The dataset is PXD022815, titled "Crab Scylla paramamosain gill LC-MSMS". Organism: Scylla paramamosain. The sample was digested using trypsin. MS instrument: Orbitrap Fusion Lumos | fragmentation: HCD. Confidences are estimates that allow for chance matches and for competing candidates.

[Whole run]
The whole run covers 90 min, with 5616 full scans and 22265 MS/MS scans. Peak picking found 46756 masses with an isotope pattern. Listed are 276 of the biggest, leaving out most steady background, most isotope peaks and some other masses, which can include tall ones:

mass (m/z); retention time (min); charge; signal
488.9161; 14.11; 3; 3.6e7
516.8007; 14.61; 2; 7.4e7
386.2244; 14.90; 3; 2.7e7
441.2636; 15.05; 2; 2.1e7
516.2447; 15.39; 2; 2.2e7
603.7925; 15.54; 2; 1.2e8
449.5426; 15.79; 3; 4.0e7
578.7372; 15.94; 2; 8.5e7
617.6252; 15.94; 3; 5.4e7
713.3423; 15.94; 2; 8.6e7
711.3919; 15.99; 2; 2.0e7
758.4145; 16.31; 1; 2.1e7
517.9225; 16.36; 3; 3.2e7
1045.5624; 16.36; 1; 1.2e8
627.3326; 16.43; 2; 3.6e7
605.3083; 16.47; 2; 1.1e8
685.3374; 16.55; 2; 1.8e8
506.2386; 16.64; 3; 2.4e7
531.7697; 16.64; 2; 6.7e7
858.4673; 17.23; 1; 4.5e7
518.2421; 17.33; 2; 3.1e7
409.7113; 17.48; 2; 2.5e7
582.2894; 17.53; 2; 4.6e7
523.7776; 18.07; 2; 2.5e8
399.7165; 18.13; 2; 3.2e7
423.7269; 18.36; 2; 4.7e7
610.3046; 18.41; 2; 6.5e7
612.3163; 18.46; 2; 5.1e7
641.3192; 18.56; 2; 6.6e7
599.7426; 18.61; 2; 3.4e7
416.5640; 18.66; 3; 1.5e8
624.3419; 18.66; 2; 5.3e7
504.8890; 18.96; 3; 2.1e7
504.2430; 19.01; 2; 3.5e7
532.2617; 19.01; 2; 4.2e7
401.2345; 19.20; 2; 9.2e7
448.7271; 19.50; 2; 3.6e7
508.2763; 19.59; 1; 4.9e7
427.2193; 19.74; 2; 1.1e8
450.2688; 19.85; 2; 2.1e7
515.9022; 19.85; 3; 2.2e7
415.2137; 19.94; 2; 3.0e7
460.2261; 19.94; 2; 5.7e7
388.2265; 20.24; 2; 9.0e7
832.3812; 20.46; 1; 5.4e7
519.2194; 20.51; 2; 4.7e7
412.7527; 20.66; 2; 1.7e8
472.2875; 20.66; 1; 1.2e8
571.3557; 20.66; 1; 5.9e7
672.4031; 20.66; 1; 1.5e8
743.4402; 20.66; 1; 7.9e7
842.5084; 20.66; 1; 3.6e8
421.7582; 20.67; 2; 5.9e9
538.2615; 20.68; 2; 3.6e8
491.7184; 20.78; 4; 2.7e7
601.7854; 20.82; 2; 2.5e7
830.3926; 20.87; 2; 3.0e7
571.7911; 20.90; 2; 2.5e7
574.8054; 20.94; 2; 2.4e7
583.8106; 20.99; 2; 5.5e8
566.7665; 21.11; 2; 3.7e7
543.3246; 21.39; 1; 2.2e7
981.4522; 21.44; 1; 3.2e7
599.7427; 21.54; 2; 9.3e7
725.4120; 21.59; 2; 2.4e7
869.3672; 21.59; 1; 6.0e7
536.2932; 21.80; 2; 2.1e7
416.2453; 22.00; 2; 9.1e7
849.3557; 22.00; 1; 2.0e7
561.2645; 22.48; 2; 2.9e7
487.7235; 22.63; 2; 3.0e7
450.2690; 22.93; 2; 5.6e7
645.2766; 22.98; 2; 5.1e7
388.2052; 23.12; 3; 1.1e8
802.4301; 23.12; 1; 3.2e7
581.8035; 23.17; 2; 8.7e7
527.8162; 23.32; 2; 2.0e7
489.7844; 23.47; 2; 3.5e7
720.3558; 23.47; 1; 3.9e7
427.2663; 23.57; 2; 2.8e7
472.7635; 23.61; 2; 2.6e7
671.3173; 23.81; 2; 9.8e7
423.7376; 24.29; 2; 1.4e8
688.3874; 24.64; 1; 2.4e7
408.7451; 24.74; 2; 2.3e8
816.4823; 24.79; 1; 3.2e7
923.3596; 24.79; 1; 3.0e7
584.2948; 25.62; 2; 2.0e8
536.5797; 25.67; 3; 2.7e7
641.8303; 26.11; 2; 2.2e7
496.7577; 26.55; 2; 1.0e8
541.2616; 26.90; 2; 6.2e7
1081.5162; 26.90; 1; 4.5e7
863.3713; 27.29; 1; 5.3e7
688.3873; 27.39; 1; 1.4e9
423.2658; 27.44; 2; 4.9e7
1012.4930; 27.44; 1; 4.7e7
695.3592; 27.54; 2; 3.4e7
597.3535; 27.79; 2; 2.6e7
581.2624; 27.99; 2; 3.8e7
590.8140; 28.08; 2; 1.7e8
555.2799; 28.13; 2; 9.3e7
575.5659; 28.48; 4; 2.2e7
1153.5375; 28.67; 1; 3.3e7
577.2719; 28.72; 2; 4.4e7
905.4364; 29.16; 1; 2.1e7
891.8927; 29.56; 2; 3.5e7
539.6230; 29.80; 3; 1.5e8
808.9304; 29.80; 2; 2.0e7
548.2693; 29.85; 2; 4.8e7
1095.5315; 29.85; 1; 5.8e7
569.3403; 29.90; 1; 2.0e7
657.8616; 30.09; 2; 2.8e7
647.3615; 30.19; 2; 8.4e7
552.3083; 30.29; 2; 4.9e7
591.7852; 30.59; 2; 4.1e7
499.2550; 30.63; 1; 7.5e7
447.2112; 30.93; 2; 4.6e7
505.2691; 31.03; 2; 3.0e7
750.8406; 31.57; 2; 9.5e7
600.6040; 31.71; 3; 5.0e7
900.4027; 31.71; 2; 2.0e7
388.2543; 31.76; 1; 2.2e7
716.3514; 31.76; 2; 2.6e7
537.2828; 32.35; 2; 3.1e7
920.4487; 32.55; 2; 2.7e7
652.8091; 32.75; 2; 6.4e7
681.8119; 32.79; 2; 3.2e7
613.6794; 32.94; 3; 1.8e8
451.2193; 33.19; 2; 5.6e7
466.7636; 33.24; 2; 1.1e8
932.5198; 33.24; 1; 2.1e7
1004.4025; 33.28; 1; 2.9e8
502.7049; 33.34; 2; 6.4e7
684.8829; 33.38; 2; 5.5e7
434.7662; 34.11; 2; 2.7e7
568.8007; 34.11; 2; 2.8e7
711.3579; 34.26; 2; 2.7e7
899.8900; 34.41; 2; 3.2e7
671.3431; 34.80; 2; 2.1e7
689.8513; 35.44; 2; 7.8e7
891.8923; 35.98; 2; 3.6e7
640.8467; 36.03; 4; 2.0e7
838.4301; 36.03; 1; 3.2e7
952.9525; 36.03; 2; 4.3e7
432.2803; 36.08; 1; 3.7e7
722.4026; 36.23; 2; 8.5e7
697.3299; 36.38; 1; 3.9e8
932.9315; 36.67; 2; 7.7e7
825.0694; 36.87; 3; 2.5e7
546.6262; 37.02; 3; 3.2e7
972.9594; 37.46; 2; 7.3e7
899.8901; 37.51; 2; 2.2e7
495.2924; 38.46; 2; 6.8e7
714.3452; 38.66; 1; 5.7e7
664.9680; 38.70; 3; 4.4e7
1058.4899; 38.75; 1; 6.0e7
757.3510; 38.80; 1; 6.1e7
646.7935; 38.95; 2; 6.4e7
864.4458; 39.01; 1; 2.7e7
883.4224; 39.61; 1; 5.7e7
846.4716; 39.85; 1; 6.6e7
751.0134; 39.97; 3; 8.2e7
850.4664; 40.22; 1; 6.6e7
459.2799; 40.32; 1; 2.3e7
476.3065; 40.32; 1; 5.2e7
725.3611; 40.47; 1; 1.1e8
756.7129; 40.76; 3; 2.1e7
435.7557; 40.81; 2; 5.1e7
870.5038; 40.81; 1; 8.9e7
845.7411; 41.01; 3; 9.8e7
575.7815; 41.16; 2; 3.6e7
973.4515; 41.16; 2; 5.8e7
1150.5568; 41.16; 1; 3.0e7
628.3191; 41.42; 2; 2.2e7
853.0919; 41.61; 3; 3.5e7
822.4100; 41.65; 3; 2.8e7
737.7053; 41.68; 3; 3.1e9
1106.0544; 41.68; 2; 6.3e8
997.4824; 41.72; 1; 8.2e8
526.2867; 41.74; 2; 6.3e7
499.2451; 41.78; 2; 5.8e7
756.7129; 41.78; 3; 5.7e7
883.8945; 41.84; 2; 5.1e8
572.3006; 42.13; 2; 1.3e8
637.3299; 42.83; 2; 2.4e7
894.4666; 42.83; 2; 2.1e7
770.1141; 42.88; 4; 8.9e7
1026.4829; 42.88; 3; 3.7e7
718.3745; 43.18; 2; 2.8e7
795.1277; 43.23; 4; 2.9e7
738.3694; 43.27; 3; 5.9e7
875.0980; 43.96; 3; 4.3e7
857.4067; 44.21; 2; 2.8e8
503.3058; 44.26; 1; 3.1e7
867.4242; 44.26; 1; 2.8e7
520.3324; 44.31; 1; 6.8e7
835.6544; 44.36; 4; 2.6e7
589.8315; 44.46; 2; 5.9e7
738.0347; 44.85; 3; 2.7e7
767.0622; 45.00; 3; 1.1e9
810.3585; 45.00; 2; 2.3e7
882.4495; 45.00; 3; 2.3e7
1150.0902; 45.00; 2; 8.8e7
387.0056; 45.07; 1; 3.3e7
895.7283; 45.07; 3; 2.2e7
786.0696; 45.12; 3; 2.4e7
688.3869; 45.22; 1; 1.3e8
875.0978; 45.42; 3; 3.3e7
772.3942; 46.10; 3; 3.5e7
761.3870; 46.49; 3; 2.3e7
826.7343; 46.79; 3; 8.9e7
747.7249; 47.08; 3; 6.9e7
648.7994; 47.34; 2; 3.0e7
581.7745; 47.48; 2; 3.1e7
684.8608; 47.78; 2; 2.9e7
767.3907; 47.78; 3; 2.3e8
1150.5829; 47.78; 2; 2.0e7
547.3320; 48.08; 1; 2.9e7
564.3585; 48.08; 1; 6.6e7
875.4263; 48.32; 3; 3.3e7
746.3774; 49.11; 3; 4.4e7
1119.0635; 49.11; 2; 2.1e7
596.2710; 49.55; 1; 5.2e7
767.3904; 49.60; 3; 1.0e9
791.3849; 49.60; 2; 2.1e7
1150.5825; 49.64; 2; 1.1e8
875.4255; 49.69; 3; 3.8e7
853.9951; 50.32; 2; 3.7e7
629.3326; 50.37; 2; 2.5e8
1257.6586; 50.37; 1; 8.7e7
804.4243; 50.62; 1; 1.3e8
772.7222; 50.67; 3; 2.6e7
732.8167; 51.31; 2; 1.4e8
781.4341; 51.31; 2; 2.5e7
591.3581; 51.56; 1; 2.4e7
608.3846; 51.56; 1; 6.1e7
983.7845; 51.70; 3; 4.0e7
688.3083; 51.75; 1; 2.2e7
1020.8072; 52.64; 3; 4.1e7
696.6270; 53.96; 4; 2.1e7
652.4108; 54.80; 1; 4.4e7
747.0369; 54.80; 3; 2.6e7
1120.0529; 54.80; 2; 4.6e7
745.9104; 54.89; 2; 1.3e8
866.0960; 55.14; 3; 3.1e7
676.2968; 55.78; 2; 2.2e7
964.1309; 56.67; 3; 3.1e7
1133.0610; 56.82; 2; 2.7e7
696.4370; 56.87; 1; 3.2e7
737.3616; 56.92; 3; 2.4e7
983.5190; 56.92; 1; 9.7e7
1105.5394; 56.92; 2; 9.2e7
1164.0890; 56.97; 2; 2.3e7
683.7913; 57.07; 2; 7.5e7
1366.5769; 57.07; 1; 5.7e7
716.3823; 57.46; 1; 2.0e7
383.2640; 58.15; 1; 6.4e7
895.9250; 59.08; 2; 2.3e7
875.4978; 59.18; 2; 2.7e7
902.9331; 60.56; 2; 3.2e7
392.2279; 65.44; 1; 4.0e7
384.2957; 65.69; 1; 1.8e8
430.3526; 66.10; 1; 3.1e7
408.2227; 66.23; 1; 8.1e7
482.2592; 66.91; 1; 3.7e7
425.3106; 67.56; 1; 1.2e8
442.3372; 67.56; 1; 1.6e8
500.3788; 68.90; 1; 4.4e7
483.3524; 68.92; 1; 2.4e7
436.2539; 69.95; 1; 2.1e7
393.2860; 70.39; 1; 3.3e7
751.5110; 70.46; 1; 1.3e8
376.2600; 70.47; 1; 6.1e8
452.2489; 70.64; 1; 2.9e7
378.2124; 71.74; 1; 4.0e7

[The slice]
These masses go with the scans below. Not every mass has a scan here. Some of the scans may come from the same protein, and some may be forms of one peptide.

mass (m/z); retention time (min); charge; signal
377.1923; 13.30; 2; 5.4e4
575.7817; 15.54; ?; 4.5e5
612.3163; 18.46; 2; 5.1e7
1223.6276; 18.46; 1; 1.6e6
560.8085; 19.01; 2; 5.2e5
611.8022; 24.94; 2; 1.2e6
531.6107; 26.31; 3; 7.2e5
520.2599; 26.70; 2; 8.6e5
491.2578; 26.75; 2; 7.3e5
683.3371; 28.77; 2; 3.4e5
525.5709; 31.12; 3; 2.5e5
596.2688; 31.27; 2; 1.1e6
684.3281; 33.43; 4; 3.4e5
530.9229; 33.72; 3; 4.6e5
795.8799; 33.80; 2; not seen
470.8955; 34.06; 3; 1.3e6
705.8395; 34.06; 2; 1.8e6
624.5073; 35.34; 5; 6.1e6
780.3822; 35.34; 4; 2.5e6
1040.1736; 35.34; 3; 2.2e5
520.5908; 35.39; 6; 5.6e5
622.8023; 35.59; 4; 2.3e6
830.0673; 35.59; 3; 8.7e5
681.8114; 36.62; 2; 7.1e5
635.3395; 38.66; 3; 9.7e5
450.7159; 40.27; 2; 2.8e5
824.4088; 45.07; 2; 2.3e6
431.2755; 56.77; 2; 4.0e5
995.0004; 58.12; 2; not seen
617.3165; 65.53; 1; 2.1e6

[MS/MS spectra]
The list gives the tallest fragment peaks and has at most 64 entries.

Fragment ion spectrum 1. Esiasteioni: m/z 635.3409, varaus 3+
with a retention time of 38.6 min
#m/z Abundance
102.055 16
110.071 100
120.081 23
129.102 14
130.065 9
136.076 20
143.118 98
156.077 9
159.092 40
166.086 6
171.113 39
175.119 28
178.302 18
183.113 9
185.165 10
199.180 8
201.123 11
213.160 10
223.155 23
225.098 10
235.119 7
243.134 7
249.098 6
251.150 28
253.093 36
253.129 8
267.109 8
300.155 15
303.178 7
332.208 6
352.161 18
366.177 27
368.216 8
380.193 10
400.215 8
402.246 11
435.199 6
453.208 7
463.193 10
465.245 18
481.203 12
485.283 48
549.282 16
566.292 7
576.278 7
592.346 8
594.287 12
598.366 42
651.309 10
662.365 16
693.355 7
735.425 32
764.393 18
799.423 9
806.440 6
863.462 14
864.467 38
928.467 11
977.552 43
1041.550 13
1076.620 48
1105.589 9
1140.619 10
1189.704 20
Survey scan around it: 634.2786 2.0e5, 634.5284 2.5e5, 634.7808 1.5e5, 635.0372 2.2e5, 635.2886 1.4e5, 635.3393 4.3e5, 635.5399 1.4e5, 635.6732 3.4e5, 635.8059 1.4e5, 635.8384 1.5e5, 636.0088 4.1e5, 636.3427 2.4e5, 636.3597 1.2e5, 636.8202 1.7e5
Putative peptide: GLEVDHLVIEHIM(ox)VQR, 99%
From: Large ribosomal subunit protein uL22 (O3P69_003831, A0AAW0UDI0)
Fragment assignments:
102.055 imm(E)
110.071 imm(H)
143.118 a2
171.113 b2
175.119 y1
300.155 b3
303.178 y2
352.161 VDH internal
366.177 DHL internal
368.216 y6-CH4SO(2+)
380.193 IEH internal
400.215 y6(2+)
402.246 y3
465.245 VDHL internal
481.203 EVDH internal
485.283 y4-CH4SO
549.282 y4
598.366 y5-CH4SO
651.309 b6
662.365 y5
735.425 y6-CH4SO
764.393 b7
799.423 y6
863.462 b8
864.467 y7-CH4SO
928.467 y7
977.552 y8-CH4SO
1041.550 y8
1076.620 y9-CH4SO
1105.589 b10
1140.619 y9
1189.704 y10-CH4SO

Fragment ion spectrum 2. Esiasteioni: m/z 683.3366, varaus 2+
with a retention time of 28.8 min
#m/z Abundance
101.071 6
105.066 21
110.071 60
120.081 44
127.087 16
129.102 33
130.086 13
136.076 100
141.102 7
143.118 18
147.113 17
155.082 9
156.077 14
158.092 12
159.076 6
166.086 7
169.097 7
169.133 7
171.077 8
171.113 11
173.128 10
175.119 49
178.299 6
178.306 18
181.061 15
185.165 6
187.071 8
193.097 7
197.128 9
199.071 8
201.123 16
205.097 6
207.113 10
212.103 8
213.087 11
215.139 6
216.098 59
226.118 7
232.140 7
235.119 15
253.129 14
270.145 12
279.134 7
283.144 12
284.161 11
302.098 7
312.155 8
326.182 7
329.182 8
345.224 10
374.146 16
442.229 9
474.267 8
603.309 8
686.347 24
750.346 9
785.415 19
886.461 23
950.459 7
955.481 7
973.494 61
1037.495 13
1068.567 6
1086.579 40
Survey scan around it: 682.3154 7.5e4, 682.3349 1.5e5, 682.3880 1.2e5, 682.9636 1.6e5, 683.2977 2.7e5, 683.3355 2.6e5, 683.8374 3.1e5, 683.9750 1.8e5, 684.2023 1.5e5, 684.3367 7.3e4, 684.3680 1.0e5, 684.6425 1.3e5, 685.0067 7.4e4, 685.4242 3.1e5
Putative peptide: SQLSTVM(ox)EELGR, 99%
From: C-type lectin domain-containing protein (O3P69_020344, A0AAW0TM25)
Fragment assignments:
101.071 imm(Q)
158.092 y1-NH3
175.119 y1
199.071 b2-NH3
216.098 b2
232.140 y2
312.155 b3-NH3
329.182 b3
345.224 y3
474.267 y4
603.309 y5
686.347 y6-CH4SO
750.346 y6
785.415 y7-CH4SO
886.461 y8-CH4SO
950.459 y8
973.494 y9-CH4SO
1037.495 y9
1086.579 y10-CH4SO

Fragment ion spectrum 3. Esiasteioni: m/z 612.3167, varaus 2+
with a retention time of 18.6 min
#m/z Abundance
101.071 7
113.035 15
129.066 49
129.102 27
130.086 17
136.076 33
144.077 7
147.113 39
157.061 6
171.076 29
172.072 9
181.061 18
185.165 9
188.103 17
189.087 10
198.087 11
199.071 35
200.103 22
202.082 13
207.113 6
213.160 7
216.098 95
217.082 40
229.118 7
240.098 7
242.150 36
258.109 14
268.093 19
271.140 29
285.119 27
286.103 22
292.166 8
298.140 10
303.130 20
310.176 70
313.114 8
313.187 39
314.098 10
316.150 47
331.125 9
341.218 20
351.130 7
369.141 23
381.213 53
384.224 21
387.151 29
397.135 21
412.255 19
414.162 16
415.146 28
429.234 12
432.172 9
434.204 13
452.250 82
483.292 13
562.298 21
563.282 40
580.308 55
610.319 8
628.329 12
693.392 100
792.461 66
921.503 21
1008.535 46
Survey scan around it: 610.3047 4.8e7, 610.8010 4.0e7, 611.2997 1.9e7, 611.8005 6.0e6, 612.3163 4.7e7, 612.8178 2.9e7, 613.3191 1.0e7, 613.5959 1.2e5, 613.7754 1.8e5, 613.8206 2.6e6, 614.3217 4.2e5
Putative peptide: TNSEVIQAAYK, 99%
From: Tyrosinase copper-binding domain-containing protein (O3P69_015363, A0AAW0T582)
Fragment assignments:
101.071 imm(Q)
129.102 y1-H2O
130.086 y1-NH3
136.076 imm(Y)
147.113 y1
185.165 VI-CO internal
188.103 a2
189.087 SE-CO internal
198.087 b2-H2O
199.071 b2-NH3
200.103 QA internal
202.082 NS internal
213.160 VI internal
216.098 b2
217.082 SE internal
229.118 EV internal
242.150 IQ internal
271.140 QAA internal
285.119 b3-H2O
286.103 b3-NH3
292.166 y2-H2O
298.140 SEV-H2O internal
303.130 b3
310.176 y2
313.114 NSE-H2O internal
313.187 IQA internal
316.150 SEV internal
331.125 NSE internal
341.218 VIQ internal
381.213 y3
384.224 IQAA internal
412.255 VIQA internal
414.162 b4-H2O
415.146 b4-NH3
429.234 SEVI internal
432.172 b4
434.204 QAAY internal
452.250 y4
563.282 y5-NH3
580.308 y5
693.392 y6
792.461 y7
921.503 y8
1008.535 y9

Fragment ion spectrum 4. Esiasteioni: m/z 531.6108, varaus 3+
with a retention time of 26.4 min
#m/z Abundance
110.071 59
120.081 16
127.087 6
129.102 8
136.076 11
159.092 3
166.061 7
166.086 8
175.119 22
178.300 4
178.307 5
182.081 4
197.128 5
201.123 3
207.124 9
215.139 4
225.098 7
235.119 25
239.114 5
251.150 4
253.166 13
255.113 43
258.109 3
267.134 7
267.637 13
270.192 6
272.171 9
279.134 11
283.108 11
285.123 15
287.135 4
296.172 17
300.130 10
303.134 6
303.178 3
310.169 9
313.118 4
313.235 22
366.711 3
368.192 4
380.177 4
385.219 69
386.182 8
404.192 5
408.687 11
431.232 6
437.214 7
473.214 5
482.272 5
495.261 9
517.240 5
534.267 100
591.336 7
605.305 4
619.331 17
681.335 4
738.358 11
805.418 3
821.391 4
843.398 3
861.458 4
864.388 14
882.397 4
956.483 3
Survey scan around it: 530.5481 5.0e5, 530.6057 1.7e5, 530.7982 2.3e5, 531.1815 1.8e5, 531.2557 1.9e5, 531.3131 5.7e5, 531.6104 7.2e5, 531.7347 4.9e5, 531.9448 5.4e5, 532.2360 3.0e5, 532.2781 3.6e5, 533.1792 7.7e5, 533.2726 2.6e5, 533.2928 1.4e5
Putative peptide: IRDPHLEQLSHTF, 99%
From: Tyrosinase copper-binding domain-containing protein (O3P69_015363, A0AAW0T582)
Fragment assignments:
110.071 imm(H)
120.081 imm(F)
127.087 b2-NH3(2+)
166.086 y1
253.166 b2-NH3
267.134 y2
270.192 b2
310.169 b5(2+)
366.711 b6(2+)
368.192 b3-NH3
385.219 b3
386.182 y3-H2O
404.192 y3
431.232 b7(2+)
473.214 y4-H2O
482.272 b4
495.261 b8(2+)
591.336 a5
605.305 PHLEQ internal
619.331 b5
843.398 y7-H2O
861.458 b7
956.483 y8-H2O

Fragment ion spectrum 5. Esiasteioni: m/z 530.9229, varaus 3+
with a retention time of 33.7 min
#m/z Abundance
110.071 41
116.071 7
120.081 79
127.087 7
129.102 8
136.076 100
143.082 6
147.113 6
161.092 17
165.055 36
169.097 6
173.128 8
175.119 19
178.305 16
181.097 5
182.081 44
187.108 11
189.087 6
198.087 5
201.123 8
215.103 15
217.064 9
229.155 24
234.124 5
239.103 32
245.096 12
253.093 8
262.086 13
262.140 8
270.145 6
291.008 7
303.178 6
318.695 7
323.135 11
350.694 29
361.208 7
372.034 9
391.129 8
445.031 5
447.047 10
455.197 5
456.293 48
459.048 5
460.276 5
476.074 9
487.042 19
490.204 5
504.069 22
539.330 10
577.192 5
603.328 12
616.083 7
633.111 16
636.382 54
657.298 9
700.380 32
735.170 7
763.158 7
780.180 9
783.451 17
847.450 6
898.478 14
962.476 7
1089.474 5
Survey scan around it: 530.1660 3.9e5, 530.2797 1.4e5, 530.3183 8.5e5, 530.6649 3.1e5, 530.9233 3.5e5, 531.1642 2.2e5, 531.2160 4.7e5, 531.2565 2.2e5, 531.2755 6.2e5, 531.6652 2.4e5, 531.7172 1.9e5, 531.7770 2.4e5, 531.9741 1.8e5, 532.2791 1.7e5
Putative peptide: TSSLIHDSFLGHNY, 35%
From: C-type lectin domain-containing protein (O3P69_014646, A0AAW0TXA8), if the peptide is right
Fragment assignments:
110.071 imm(H)
120.081 imm(F)
136.076 imm(Y)
161.092 a2
182.081 y1
189.087 b2
490.204 y4
1089.474 y9

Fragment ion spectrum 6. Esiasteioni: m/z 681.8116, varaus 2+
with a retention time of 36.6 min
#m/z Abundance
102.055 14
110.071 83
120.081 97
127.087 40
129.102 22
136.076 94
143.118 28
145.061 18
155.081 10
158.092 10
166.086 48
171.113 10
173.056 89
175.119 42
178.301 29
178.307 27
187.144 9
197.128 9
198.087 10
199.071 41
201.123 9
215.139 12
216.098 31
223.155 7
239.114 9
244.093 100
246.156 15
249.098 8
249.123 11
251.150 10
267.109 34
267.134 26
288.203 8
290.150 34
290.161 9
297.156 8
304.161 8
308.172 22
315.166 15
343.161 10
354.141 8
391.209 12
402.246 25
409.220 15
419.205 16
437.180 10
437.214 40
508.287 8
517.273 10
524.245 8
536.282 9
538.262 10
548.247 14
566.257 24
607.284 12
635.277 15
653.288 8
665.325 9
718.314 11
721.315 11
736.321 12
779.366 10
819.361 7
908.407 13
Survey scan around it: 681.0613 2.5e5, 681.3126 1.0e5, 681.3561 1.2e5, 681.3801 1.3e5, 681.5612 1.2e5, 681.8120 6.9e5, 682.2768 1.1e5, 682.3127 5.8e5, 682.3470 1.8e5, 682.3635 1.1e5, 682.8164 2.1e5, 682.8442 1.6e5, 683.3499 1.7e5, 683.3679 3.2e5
Putative peptide: DGAVEGLHESTTF, 99%
From: Tyrosinase copper-binding domain-containing protein (O3P69_015363, A0AAW0T582)
Fragment assignments:
102.055 imm(E)
110.071 imm(H)
120.081 imm(F)
143.118 AV-CO internal
145.061 a2
166.086 y1
171.113 AV internal
173.056 b2
216.098 a3
223.155 LH-CO internal
239.114 HE-CO internal
244.093 b3
249.098 HE-H2O internal
249.123 y2-H2O
251.150 LH internal
267.109 HE internal
267.134 y2
308.172 GLH internal
315.166 a4
343.161 b4
354.141 HES internal
437.214 EGLH internal
721.315 y6
779.366 b8
908.407 b9

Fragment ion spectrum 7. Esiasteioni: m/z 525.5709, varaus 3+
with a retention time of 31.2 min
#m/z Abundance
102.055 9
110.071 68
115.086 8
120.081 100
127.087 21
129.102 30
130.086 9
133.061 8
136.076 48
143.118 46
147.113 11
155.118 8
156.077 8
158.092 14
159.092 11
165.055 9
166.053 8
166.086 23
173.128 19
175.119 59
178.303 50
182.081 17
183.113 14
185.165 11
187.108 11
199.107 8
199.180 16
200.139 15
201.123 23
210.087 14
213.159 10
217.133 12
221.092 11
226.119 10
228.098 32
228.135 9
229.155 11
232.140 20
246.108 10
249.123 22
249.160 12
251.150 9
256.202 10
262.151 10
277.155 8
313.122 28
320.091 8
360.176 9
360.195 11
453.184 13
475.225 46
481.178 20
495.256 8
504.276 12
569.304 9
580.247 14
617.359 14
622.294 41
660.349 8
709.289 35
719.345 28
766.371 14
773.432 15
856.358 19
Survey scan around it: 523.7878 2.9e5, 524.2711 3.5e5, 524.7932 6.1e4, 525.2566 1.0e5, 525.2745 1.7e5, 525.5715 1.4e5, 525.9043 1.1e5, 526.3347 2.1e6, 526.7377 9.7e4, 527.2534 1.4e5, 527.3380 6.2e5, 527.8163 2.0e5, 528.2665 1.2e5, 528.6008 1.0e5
Putative peptide: DNNHVEFPFNEGR, 99%
From: Tyrosinase copper-binding domain-containing protein (O3P69_015363, A0AAW0T582)
Fragment assignments:
102.055 imm(E)
110.071 imm(H)
120.081 imm(F)
158.092 y1-NH3
175.119 y1
232.140 y2
360.176 y6(2+)
453.184 a4
475.225 y4
481.178 b4
580.247 b5
622.294 y5
709.289 b6
719.345 y6
856.358 b7

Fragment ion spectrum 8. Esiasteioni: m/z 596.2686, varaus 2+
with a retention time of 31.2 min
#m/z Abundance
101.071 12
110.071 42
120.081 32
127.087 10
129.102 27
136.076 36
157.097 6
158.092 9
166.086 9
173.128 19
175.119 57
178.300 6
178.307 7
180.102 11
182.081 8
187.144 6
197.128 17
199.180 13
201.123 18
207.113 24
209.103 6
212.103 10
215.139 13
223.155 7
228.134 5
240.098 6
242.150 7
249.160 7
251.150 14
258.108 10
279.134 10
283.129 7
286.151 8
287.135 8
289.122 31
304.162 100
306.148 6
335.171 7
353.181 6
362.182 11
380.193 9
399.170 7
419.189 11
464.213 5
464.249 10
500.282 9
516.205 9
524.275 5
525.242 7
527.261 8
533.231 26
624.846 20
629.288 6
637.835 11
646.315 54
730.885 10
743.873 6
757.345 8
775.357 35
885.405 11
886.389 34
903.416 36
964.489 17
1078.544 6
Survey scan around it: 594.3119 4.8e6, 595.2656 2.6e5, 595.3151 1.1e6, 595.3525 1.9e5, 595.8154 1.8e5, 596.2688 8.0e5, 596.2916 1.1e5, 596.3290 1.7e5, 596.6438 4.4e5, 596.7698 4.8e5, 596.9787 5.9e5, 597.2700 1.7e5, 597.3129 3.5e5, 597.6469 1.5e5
Putative peptide: (fo)-LM(ox)QELNDER, 90%
From: Tyrosinase copper-binding domain-containing protein (O3P69_015363, A0AAW0T582)
Fragment assignments:
101.071 imm(Q)
158.092 y1-NH3
175.119 y1
228.134 LN internal
240.098 QE-H2O internal
258.108 QE internal
286.151 y2-H2O
287.135 y2-NH3
289.122 b2
304.162 y2
353.181 b3-CH4SO
399.170 b3-H2O
419.189 y3
516.205 y4-NH3
533.231 y4
629.288 y5-NH3
646.315 y5
757.345 y6-H2O
775.357 y6
885.405 y7-H2O
886.389 y7-NH3
903.416 y7

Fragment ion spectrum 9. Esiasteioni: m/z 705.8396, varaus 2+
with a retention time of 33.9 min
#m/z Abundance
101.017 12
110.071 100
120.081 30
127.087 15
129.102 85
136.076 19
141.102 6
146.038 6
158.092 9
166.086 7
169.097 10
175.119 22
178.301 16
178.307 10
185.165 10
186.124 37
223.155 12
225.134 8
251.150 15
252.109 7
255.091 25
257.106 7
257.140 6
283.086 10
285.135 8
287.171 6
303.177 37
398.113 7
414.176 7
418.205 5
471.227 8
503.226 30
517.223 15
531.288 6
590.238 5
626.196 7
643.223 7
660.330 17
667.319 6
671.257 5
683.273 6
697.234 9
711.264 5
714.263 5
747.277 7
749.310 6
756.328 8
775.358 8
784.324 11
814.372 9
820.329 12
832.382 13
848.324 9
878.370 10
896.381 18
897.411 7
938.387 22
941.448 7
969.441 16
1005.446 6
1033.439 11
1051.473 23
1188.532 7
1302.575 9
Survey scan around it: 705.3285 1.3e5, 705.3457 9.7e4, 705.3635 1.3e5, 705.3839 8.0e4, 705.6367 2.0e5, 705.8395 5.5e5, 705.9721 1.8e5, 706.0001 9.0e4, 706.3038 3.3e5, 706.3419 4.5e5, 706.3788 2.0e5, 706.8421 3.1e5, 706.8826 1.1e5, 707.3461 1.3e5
Putative peptide: GKTEGM(ox)EFHIVF, 99%
From: Tyrosinase copper-binding domain-containing protein (O3P69_015363, A0AAW0T582)
Fragment assignments:
110.071 imm(H)
120.081 imm(F)
166.086 y1
169.097 b2-NH3
186.124 b2
287.171 b3
414.176 EFH internal
517.223 b9(2+)
749.310 b7
832.382 b8-CH4SO
878.370 b8-H2O
896.381 b8
969.441 b9-CH4SO
1005.446 a9
1033.439 b9

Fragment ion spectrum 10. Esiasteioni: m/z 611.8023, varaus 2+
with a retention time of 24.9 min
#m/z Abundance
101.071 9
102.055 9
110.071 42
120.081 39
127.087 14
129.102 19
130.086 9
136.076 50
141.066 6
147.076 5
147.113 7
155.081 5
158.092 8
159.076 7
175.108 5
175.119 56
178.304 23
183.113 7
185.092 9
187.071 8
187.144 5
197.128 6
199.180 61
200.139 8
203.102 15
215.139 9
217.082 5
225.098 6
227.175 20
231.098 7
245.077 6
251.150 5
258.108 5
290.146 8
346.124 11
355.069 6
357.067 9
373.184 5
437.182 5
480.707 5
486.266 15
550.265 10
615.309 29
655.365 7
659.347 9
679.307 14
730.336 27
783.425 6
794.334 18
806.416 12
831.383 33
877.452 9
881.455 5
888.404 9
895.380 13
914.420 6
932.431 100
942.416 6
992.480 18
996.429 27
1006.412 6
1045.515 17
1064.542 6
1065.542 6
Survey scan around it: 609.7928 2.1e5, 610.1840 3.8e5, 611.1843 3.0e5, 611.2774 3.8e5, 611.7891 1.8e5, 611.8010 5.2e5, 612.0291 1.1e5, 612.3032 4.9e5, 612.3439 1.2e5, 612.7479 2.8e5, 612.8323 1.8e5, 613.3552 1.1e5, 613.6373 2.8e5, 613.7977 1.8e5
Putative peptide: ILTTDELM(ox)DR, 99%
From: FAS1 domain-containing protein (O3P69_006417, A0AAW0U3W5)
Fragment assignments:
102.055 imm(E)
158.092 y1-NH3
175.119 y1
199.180 a2
227.175 b2
290.146 y2
346.124 TDE internal
373.184 y3-CH4SO
437.182 y3
486.266 y4-CH4SO
550.265 y4
615.309 y5-CH4SO
679.307 y5
730.336 y6-CH4SO
794.334 y6
831.383 y7-CH4SO
895.380 y7
932.431 y8-CH4SO
996.429 y8
1045.515 y9-CH4SO

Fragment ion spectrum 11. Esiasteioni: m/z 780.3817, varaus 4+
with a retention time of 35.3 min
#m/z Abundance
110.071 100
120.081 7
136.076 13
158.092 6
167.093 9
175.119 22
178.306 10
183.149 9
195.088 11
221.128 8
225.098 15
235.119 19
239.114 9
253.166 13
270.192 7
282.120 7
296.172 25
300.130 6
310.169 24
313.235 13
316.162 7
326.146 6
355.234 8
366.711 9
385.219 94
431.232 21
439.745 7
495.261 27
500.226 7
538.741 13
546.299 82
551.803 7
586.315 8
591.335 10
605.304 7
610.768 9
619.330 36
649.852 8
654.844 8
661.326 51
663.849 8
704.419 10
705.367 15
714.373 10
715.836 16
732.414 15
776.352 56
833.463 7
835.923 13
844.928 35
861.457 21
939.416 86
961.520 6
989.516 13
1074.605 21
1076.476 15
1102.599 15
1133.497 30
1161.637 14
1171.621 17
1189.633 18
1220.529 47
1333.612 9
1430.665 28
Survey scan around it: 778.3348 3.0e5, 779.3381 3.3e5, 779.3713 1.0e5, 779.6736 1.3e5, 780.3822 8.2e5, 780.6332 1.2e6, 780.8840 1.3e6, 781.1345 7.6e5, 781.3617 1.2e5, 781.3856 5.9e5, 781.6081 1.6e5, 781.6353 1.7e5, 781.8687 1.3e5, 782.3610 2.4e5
Compared with scan 4, the neutral mass is about 1525.69 Da heavier. The peaks in common include scan 4's b2, b3, b5, b5(2+), b6(2+), b7, b7(2+) and b8(2+).
Putative peptide: IRDPHLEQLSHTFNPLSGHYDDGGVSAR, 99%
From: Tyrosinase copper-binding domain-containing protein (O3P69_015363, A0AAW0T582)
Fragment assignments:
110.071 imm(H)
120.081 imm(F)
136.076 imm(Y)
158.092 y1-NH3
167.093 GH-CO internal
175.119 y1
195.088 GH internal
225.098 SH internal
235.119 PH internal
239.114 HT internal
253.166 b2-NH3
270.192 b2
282.120 SGH internal
310.169 b5(2+)
316.162 y3-NH3
326.146 SHT internal
366.711 b6(2+)
385.219 b3
431.232 b7(2+)
495.261 b8(2+)
500.226 HTFN internal
538.741 y10(2+)
546.299 y6
551.803 b9(2+)
586.315 b10-H2O(2+)
591.335 a5
605.304 PHLEQ internal
610.768 y12(2+)
619.330 b5
654.844 b11-H2O(2+)
661.326 y7
663.849 b11(2+)
704.419 a6
705.367 b12-H2O(2+)
714.373 b12(2+)
715.836 y14(2+)
732.414 b6
776.352 y8
833.463 a7
835.923 b14-H2O(2+)
844.928 b14(2+)
861.457 b7
939.416 y9
961.520 a8
989.516 b8
1074.605 a9
1076.476 y10
1102.599 b9
1133.497 y11
1161.637 a10
1171.621 b10-H2O
1189.633 b10
1220.529 y12
1333.612 y13
1430.665 y14

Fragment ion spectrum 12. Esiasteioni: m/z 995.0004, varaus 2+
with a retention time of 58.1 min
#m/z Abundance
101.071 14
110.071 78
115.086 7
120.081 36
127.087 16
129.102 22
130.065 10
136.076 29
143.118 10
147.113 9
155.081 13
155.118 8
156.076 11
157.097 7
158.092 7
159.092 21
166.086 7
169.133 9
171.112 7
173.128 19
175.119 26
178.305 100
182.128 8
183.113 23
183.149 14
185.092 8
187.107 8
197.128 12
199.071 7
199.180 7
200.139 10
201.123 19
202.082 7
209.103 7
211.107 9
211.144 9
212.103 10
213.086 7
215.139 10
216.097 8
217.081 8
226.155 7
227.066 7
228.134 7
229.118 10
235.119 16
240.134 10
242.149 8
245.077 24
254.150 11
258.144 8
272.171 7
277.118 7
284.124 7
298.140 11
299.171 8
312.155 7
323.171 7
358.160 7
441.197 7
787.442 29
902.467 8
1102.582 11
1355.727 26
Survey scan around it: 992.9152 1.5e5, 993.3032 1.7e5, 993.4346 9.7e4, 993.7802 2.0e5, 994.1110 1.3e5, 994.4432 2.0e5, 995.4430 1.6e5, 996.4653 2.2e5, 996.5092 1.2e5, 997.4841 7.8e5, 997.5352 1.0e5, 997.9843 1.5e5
Putative peptide: EDLEFPGVSIDSIALNNR, 90%
From: Tyrosinase copper-binding domain-containing protein (O3P69_015363, A0AAW0T582)
Fragment assignments:
120.081 imm(F)
158.092 y1-NH3
175.119 y1
217.081 a2
227.066 b2-H2O
245.077 b2
254.150 PGV internal
299.171 ALN internal
358.160 b3
787.442 y7
902.467 y8
1102.582 y10
1355.727 y13

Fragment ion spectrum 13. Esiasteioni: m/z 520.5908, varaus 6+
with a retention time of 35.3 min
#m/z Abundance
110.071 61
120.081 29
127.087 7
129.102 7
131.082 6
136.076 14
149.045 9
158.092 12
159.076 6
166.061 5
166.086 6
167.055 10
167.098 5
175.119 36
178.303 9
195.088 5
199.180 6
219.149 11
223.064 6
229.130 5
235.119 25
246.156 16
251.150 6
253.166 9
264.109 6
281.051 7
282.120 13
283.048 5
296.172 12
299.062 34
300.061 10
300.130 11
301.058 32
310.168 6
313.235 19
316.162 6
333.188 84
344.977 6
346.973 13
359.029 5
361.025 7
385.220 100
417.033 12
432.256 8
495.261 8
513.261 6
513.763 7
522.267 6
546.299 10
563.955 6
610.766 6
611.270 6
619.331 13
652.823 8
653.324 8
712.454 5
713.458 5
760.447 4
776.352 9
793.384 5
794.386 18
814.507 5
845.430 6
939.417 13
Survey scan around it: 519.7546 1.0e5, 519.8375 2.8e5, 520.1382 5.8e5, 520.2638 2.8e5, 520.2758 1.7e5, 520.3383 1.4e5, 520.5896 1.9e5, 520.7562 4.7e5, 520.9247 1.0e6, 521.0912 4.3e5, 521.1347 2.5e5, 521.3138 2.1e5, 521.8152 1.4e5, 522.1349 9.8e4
Same neutral mass as scan 11, in a different charge state and at about the same time. Shared peaks include scan 11's b5, b5(2+), b8(2+), y1, y6, y8, y9 and y12(2+).
Putative peptide: IRDPHLEQLSHTFNPLSGHYDDGGVSAR, 90%
From: Tyrosinase copper-binding domain-containing protein (O3P69_015363, A0AAW0T582)
Fragment assignments:
110.071 imm(H)
120.081 imm(F)
127.087 b2-NH3(2+)
131.082 SA-CO internal
136.076 imm(Y)
158.092 y1-NH3
159.076 SA internal
167.098 y3(2+)
175.119 y1
195.088 GH internal
229.130 y2-NH3
235.119 PH internal
246.156 y2
251.150 HL internal
253.166 b2-NH3
264.109 SGH-H2O internal
282.120 SGH internal
310.168 b5(2+)
316.162 y3-NH3
333.188 y3
385.220 b3
432.256 y4
495.261 b8(2+)
546.299 y6
610.766 y12(2+)
611.270 y12(2+) 13C
619.331 b5
776.352 y8
939.417 y9

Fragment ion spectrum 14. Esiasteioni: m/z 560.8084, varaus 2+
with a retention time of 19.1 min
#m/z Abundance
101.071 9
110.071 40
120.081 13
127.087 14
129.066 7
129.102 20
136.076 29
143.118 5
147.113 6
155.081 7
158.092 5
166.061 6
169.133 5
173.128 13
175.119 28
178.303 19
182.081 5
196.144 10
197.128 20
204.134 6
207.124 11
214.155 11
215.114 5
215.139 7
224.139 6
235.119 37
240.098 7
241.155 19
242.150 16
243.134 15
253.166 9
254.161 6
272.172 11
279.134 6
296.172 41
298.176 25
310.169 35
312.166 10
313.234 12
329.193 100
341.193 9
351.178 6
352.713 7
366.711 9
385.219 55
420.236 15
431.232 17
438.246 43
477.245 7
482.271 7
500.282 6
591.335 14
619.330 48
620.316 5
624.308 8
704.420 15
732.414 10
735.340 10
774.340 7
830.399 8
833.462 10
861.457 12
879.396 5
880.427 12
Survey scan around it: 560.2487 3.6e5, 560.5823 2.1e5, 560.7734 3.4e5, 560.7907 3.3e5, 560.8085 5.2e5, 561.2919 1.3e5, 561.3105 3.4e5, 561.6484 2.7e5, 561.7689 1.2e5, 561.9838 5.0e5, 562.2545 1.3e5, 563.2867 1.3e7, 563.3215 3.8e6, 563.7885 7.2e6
Relative to scan 4, the neutral mass is about 472.21 Da lighter. The peaks in common include that scan's b3, b4, b5, b5(2+), b6(2+), b7 and b7(2+).
Putative peptide: IRDPHLEQL, 95%
From: Tyrosinase copper-binding domain-containing protein (O3P69_015363, A0AAW0T582)
Fragment assignments:
101.071 imm(Q)
110.071 imm(H)
242.150 y2-H2O
243.134 y2-NH3
253.166 b2-NH3
310.169 b5(2+)
366.711 b6(2+)
385.219 b3
431.232 b7(2+)
477.245 PHLE internal
482.271 b4
591.335 a5
619.330 b5
704.420 a6
732.414 b6
833.462 a7
861.457 b7

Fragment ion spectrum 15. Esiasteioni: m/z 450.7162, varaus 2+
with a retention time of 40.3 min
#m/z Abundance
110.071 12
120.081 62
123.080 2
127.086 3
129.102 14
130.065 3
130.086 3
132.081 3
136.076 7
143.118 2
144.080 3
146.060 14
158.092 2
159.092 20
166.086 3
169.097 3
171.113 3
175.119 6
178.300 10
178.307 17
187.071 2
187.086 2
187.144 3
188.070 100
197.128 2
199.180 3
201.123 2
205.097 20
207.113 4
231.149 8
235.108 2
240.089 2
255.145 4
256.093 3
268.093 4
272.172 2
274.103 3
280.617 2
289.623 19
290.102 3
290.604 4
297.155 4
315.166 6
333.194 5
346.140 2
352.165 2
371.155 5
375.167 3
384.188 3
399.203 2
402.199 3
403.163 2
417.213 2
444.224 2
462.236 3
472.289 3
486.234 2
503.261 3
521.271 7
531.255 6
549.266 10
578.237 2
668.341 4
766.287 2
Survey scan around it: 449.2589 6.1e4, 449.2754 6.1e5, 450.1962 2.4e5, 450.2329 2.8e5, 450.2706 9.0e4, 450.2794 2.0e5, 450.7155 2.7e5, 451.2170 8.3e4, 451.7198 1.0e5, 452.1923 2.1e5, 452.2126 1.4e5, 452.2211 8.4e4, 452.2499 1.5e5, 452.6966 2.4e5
Putative peptide: KGESFFW, 95%
From: Tyrosinase copper-binding domain-containing protein (O3P69_015363, A0AAW0T582)
Fragment assignments:
120.081 imm(F)
159.092 imm(W)
169.097 b2-NH3
187.086 y1-H2O
205.097 y1
256.093 GES-H2O internal
274.103 GES internal
297.155 b3-H2O
315.166 b3
352.165 y2
384.188 b4-H2O
402.199 b4
521.271 a5
531.255 b5-H2O
549.266 b5

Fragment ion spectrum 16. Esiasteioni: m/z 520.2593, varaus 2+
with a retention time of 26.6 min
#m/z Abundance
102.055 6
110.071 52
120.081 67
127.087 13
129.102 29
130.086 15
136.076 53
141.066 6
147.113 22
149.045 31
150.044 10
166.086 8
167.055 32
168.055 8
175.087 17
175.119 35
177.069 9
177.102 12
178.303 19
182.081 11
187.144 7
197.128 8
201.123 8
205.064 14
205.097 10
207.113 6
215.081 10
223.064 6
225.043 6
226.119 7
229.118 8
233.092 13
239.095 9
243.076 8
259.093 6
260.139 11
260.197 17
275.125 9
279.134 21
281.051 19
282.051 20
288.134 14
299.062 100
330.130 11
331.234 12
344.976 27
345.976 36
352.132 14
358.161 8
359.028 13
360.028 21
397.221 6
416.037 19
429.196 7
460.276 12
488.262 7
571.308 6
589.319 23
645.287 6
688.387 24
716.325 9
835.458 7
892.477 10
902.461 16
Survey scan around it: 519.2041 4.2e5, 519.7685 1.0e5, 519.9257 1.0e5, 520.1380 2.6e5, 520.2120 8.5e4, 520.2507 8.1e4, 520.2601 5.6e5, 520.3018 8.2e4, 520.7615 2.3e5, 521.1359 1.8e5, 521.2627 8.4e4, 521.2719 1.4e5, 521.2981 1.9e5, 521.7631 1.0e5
Putative peptide: M(ox)GFVEEALK, 99%
From: C-type lectin domain-containing protein (O3P69_020344, A0AAW0TM25)
Fragment assignments:
102.055 imm(E)
120.081 imm(F)
129.102 y1-H2O
130.086 y1-NH3
141.066 b2-CH4SO
147.113 y1
177.069 a2
205.064 b2
260.197 y2
288.134 b3-CH4SO
330.130 EEA internal
331.234 y3
352.132 b3
358.161 VEE internal
429.196 VEEA internal
460.276 y4
488.262 parent-CH4SO(2+)
571.308 y5-H2O
589.319 y5
645.287 b6-CH4SO
688.387 y6
716.325 b7-CH4SO
835.458 y7
892.477 y8

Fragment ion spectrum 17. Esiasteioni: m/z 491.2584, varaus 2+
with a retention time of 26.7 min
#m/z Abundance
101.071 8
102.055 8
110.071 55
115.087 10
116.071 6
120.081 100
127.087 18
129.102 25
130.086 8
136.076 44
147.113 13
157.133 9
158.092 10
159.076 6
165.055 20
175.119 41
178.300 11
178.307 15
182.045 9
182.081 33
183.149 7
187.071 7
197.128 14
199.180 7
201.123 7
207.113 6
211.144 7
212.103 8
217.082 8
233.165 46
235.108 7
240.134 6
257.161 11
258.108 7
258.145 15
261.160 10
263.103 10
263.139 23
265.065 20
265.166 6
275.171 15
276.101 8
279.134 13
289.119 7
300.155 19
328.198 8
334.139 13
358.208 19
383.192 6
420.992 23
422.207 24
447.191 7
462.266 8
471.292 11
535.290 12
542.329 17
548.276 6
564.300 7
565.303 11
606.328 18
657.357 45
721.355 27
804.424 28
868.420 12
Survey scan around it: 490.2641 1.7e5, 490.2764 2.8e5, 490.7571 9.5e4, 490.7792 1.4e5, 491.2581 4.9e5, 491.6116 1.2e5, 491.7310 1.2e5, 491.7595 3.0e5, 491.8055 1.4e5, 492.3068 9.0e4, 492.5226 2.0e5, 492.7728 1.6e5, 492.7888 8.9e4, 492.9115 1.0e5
Putative peptide: IFDALM(ox)QK, 99%
From: C-type lectin domain-containing protein (O3P69_020344, A0AAW0TM25)
Fragment assignments:
101.071 imm(Q)
120.081 imm(F)
129.102 y1-H2O
130.086 y1-NH3
147.113 y1
233.165 a2
257.161 y2-H2O
258.145 y2-NH3
261.160 b2
275.171 y2
300.155 DAL internal
334.139 FDA internal
358.208 y3-CH4SO
422.207 y3
447.191 DALM(ox) internal
471.292 y4-CH4SO
535.290 y4
542.329 y5-CH4SO
606.328 y5
657.357 y6-CH4SO
721.355 y6
804.424 y7-CH4SO
868.420 y7

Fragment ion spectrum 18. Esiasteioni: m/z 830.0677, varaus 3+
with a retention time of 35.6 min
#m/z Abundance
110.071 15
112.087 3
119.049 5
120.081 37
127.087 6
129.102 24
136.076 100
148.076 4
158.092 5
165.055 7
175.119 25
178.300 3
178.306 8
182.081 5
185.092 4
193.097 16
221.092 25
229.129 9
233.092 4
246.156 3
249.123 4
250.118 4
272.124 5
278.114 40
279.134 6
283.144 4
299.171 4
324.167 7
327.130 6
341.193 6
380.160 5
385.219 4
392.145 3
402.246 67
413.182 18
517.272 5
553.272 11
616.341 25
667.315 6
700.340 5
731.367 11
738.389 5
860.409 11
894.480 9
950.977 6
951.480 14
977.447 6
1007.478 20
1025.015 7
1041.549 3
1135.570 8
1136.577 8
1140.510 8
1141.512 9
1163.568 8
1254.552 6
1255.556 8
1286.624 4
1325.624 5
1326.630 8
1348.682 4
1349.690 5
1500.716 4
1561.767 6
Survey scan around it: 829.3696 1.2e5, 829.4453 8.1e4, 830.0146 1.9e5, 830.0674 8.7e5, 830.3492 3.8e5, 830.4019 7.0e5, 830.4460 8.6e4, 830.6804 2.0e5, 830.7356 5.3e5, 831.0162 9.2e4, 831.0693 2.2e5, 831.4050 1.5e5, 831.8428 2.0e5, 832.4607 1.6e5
Putative peptide: YGGYFPSRPDNVKFEDVDGVAR, 99%
From: Tyrosinase copper-binding domain-containing protein (O3P69_015363, A0AAW0T582)
Fragment assignments:
112.087 imm(R-NH3)
120.081 imm(F)
136.076 imm(Y)
158.092 y1-NH3
175.119 y1
185.092 PS internal
193.097 a2
221.092 b2
229.129 y2-NH3
246.156 y2
250.118 a3
272.124 VDG internal
278.114 b3
327.130 PDN internal
341.193 PSR internal
385.219 y4-NH3
392.145 FED internal
402.246 y4
517.272 y5
553.272 PSRPD internal
616.341 y6
667.315 PSRPDN internal
731.367 y7
860.409 y8
950.977 y17(2+)
1007.478 y9
1135.570 y10
1136.577 y10 13C
1140.510 b10
1141.512 b10 13C
1254.552 b11
1255.556 b11 13C
1348.682 y12
1349.690 y12 13C

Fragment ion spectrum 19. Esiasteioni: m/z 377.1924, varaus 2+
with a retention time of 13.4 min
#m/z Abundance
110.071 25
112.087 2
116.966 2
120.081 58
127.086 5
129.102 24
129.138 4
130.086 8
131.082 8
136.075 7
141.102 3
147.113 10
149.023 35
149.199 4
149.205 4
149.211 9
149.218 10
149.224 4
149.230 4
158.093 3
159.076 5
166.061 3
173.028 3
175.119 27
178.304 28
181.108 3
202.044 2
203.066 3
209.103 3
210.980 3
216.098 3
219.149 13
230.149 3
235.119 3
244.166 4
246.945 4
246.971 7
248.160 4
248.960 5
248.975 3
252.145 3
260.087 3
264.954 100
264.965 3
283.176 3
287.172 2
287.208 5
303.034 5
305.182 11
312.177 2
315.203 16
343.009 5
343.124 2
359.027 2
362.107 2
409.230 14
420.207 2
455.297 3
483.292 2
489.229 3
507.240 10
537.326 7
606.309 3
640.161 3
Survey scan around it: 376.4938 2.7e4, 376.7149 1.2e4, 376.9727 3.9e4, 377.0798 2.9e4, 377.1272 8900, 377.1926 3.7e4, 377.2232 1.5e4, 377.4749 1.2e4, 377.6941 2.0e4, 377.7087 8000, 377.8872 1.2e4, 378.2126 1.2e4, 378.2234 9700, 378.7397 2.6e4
Putative peptide: FVSDGTK, 95%
From: Tyrosinase copper-binding domain-containing protein (O3P69_015363, A0AAW0T582)
Fragment assignments:
120.081 imm(F)
129.102 y1-H2O
130.086 y1-NH3
147.113 y1
219.149 a2
230.149 y2-H2O
248.160 y2
260.087 SDG internal
287.172 y3-H2O
305.182 y3
420.207 y4
489.229 y5-H2O
507.240 y5
606.309 y6

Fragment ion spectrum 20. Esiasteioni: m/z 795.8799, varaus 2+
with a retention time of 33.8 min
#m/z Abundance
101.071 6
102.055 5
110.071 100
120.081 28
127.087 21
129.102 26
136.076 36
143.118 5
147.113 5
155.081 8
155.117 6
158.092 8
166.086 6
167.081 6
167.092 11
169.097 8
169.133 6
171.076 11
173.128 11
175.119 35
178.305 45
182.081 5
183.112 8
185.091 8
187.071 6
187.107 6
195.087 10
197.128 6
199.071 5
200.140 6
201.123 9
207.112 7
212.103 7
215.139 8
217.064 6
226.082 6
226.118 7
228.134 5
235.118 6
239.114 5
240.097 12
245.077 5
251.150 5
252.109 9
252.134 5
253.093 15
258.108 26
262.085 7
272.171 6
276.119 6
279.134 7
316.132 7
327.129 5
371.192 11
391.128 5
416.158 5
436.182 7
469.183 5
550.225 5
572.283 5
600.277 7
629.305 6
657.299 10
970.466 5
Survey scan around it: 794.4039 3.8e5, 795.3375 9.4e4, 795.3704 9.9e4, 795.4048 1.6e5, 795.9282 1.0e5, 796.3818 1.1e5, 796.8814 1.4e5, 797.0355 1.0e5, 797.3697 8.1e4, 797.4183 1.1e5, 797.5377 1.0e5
Putative peptide: TSSLIHDSFLGHNY, 35%
From: C-type lectin domain-containing protein (O3P69_014646, A0AAW0TXA8), if the peptide is right
Fragment assignments:
110.071 imm(H)
120.081 imm(F)
136.076 imm(Y)
171.076 b2-H2O
182.081 y1
258.108 b3-H2O
276.119 b3
371.192 b4-H2O
416.158 y3-NH3
970.466 b9-H2O

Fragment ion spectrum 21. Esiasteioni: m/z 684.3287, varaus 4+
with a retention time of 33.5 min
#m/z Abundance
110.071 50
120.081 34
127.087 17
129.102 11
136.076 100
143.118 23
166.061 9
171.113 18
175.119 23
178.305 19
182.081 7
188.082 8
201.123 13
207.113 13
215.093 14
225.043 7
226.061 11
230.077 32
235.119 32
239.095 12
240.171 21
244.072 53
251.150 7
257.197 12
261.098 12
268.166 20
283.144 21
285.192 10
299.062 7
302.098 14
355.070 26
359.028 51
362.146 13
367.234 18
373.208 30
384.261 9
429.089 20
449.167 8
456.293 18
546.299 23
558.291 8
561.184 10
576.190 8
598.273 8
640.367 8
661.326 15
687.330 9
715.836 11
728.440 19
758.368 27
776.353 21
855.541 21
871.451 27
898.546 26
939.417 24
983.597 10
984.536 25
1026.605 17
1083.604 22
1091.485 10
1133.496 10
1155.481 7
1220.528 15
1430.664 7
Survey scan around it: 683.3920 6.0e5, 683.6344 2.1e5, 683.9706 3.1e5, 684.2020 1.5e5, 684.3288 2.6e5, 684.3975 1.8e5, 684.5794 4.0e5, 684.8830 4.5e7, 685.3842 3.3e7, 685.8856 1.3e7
Relative to scan 11, the neutral mass is about 384.21 Da lighter. The peaks in common include scan 11's y6, y7, y8, y9, y11, y12, y14 and y14(2+). Moved by the same mass: that scan's b5 to 235.119 (b2 here).
Putative peptide: PHLEQLSHTFNPLSGHYDDGGVSAR, 90%
From: Tyrosinase copper-binding domain-containing protein (O3P69_015363, A0AAW0T582)
Fragment assignments:
110.071 imm(H)
120.081 imm(F)
136.076 imm(Y)
175.119 y1
230.077 DGG internal
235.119 b2
546.299 y6
661.326 y7
715.836 y14(2+)
776.353 y8
939.417 y9
1133.496 y11
1220.528 y12
1430.664 y14

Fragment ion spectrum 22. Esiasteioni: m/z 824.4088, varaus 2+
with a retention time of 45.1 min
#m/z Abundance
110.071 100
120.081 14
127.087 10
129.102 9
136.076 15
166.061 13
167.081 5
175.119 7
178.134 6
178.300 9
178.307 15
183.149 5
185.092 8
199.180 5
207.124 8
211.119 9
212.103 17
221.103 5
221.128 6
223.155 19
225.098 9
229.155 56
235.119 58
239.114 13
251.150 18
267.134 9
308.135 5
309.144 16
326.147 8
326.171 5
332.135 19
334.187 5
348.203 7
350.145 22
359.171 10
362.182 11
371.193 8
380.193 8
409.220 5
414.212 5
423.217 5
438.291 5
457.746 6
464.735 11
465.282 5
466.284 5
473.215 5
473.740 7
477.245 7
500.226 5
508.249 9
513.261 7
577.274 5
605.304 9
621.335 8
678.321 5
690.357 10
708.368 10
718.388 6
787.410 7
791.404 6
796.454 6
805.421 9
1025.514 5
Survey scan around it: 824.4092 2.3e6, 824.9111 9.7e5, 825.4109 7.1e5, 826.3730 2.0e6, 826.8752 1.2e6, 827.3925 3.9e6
Putative peptide: no reliable match

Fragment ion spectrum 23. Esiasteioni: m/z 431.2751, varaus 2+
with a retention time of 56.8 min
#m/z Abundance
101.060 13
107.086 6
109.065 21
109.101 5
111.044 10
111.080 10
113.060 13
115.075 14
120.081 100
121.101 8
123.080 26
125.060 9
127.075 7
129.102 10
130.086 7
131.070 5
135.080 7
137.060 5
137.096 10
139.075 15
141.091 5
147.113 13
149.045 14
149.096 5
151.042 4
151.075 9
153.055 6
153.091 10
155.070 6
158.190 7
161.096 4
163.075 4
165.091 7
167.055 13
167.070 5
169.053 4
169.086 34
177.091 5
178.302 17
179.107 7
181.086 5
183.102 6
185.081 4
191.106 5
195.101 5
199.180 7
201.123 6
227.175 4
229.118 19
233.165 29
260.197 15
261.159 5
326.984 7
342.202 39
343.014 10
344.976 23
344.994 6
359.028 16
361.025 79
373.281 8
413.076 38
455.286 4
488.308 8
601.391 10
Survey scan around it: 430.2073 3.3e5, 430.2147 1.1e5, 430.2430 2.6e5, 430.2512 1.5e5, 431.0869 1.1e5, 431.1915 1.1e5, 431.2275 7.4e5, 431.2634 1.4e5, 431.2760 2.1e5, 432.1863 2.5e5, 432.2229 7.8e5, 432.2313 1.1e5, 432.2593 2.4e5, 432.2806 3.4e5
Putative peptide: FLLDLLK, 95%
From: Large ribosomal subunit protein uL22 (O3P69_003831, A0AAW0UDI0)
Fragment assignments:
120.081 imm(F)
129.102 y1-H2O
130.086 y1-NH3
147.113 y1
233.165 a2
260.197 y2
261.159 b2
342.202 LLD internal
373.281 y3
455.286 LLDL internal
488.308 y4
601.391 y5

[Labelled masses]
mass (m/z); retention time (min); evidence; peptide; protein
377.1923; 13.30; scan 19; FVSDGTK; Tyrosinase copper-binding domain-containing protein (A0AAW0T582)
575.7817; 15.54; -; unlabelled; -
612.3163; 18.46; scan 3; TNSEVIQAAYK; Tyrosinase copper-binding domain-containing protein (A0AAW0T582)
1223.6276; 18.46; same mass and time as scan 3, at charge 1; TNSEVIQAAYK; Tyrosinase copper-binding domain-containing protein (A0AAW0T582)
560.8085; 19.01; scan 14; IRDPHLEQL; Tyrosinase copper-binding domain-containing protein (A0AAW0T582)
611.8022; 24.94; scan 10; ILTTDELM(ox)DR; FAS1 domain-containing protein (A0AAW0U3W5)
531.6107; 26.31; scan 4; IRDPHLEQLSHTF; Tyrosinase copper-binding domain-containing protein (A0AAW0T582)
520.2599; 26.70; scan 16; M(ox)GFVEEALK; C-type lectin domain-containing protein (A0AAW0TM25)
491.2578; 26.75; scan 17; IFDALM(ox)QK; C-type lectin domain-containing protein (A0AAW0TM25)
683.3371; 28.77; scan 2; SQLSTVM(ox)EELGR; C-type lectin domain-containing protein (A0AAW0TM25)
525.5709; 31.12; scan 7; DNNHVEFPFNEGR; Tyrosinase copper-binding domain-containing protein (A0AAW0T582)
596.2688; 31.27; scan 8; (fo)-LM(ox)QELNDER; Tyrosinase copper-binding domain-containing protein (A0AAW0T582)
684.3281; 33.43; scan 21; PHLEQLSHTFNPLSGHYDDGGVSAR; Tyrosinase copper-binding domain-containing protein (A0AAW0T582)
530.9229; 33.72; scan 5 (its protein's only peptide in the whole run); TSSLIHDSFLGHNY (only a guess); C-type lectin domain-containing protein (A0AAW0TXA8), if the peptide is right (rests on one peptide)
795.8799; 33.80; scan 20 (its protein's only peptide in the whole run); TSSLIHDSFLGHNY (only a guess); C-type lectin domain-containing protein (A0AAW0TXA8), if the peptide is right (rests on one peptide)
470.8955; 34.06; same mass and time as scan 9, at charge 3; GKTEGM(ox)EFHIVF; Tyrosinase copper-binding domain-containing protein (A0AAW0T582)
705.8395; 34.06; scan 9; GKTEGM(ox)EFHIVF; Tyrosinase copper-binding domain-containing protein (A0AAW0T582)
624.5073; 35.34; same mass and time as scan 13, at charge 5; IRDPHLEQLSHTFNPLSGHYDDGGVSAR; Tyrosinase copper-binding domain-containing protein (A0AAW0T582)
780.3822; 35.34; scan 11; IRDPHLEQLSHTFNPLSGHYDDGGVSAR; Tyrosinase copper-binding domain-containing protein (A0AAW0T582)
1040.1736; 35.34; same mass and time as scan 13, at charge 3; IRDPHLEQLSHTFNPLSGHYDDGGVSAR; Tyrosinase copper-binding domain-containing protein (A0AAW0T582)
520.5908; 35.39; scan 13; IRDPHLEQLSHTFNPLSGHYDDGGVSAR; Tyrosinase copper-binding domain-containing protein (A0AAW0T582)
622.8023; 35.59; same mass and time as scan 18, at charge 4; YGGYFPSRPDNVKFEDVDGVAR; Tyrosinase copper-binding domain-containing protein (A0AAW0T582)
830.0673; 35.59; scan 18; YGGYFPSRPDNVKFEDVDGVAR; Tyrosinase copper-binding domain-containing protein (A0AAW0T582)
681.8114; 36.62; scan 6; DGAVEGLHESTTF; Tyrosinase copper-binding domain-containing protein (A0AAW0T582)
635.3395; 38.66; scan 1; GLEVDHLVIEHIM(ox)VQR; Large ribosomal subunit protein uL22 (A0AAW0UDI0)
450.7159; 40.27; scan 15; KGESFFW; Tyrosinase copper-binding domain-containing protein (A0AAW0T582)
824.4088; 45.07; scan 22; unlabelled; -
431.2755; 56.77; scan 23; FLLDLLK; Large ribosomal subunit protein uL22 (A0AAW0UDI0)
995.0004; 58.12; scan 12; EDLEFPGVSIDSIALNNR; Tyrosinase copper-binding domain-containing protein (A0AAW0T582)
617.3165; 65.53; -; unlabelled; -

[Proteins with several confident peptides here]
- Scans 1 and 23: 2 peptides of Large ribosomal subunit protein uL22 (O3P69_003831, A0AAW0UDI0). These scans cover residues 150-156 and 166-181 of its 244 residues.
- Scans 2, 16 and 17: 3 peptides of C-type lectin domain-containing protein (O3P69_020344, A0AAW0TM25). These scans cover residues 90-97, 107-115 and 140-151 of its 319 residues.
- Scans 3, 4, 6, 7, 8, 9, 11, 12, 13, 14, 15, 18, 19 and 21: 13 peptides of Tyrosinase copper-binding domain-containing protein (O3P69_015363, A0AAW0T582). These scans cover residues 49-76, 78-86, 168-178, 239-245, 287-308, 427-444, 510-522 and 596-627 of its 676 residues.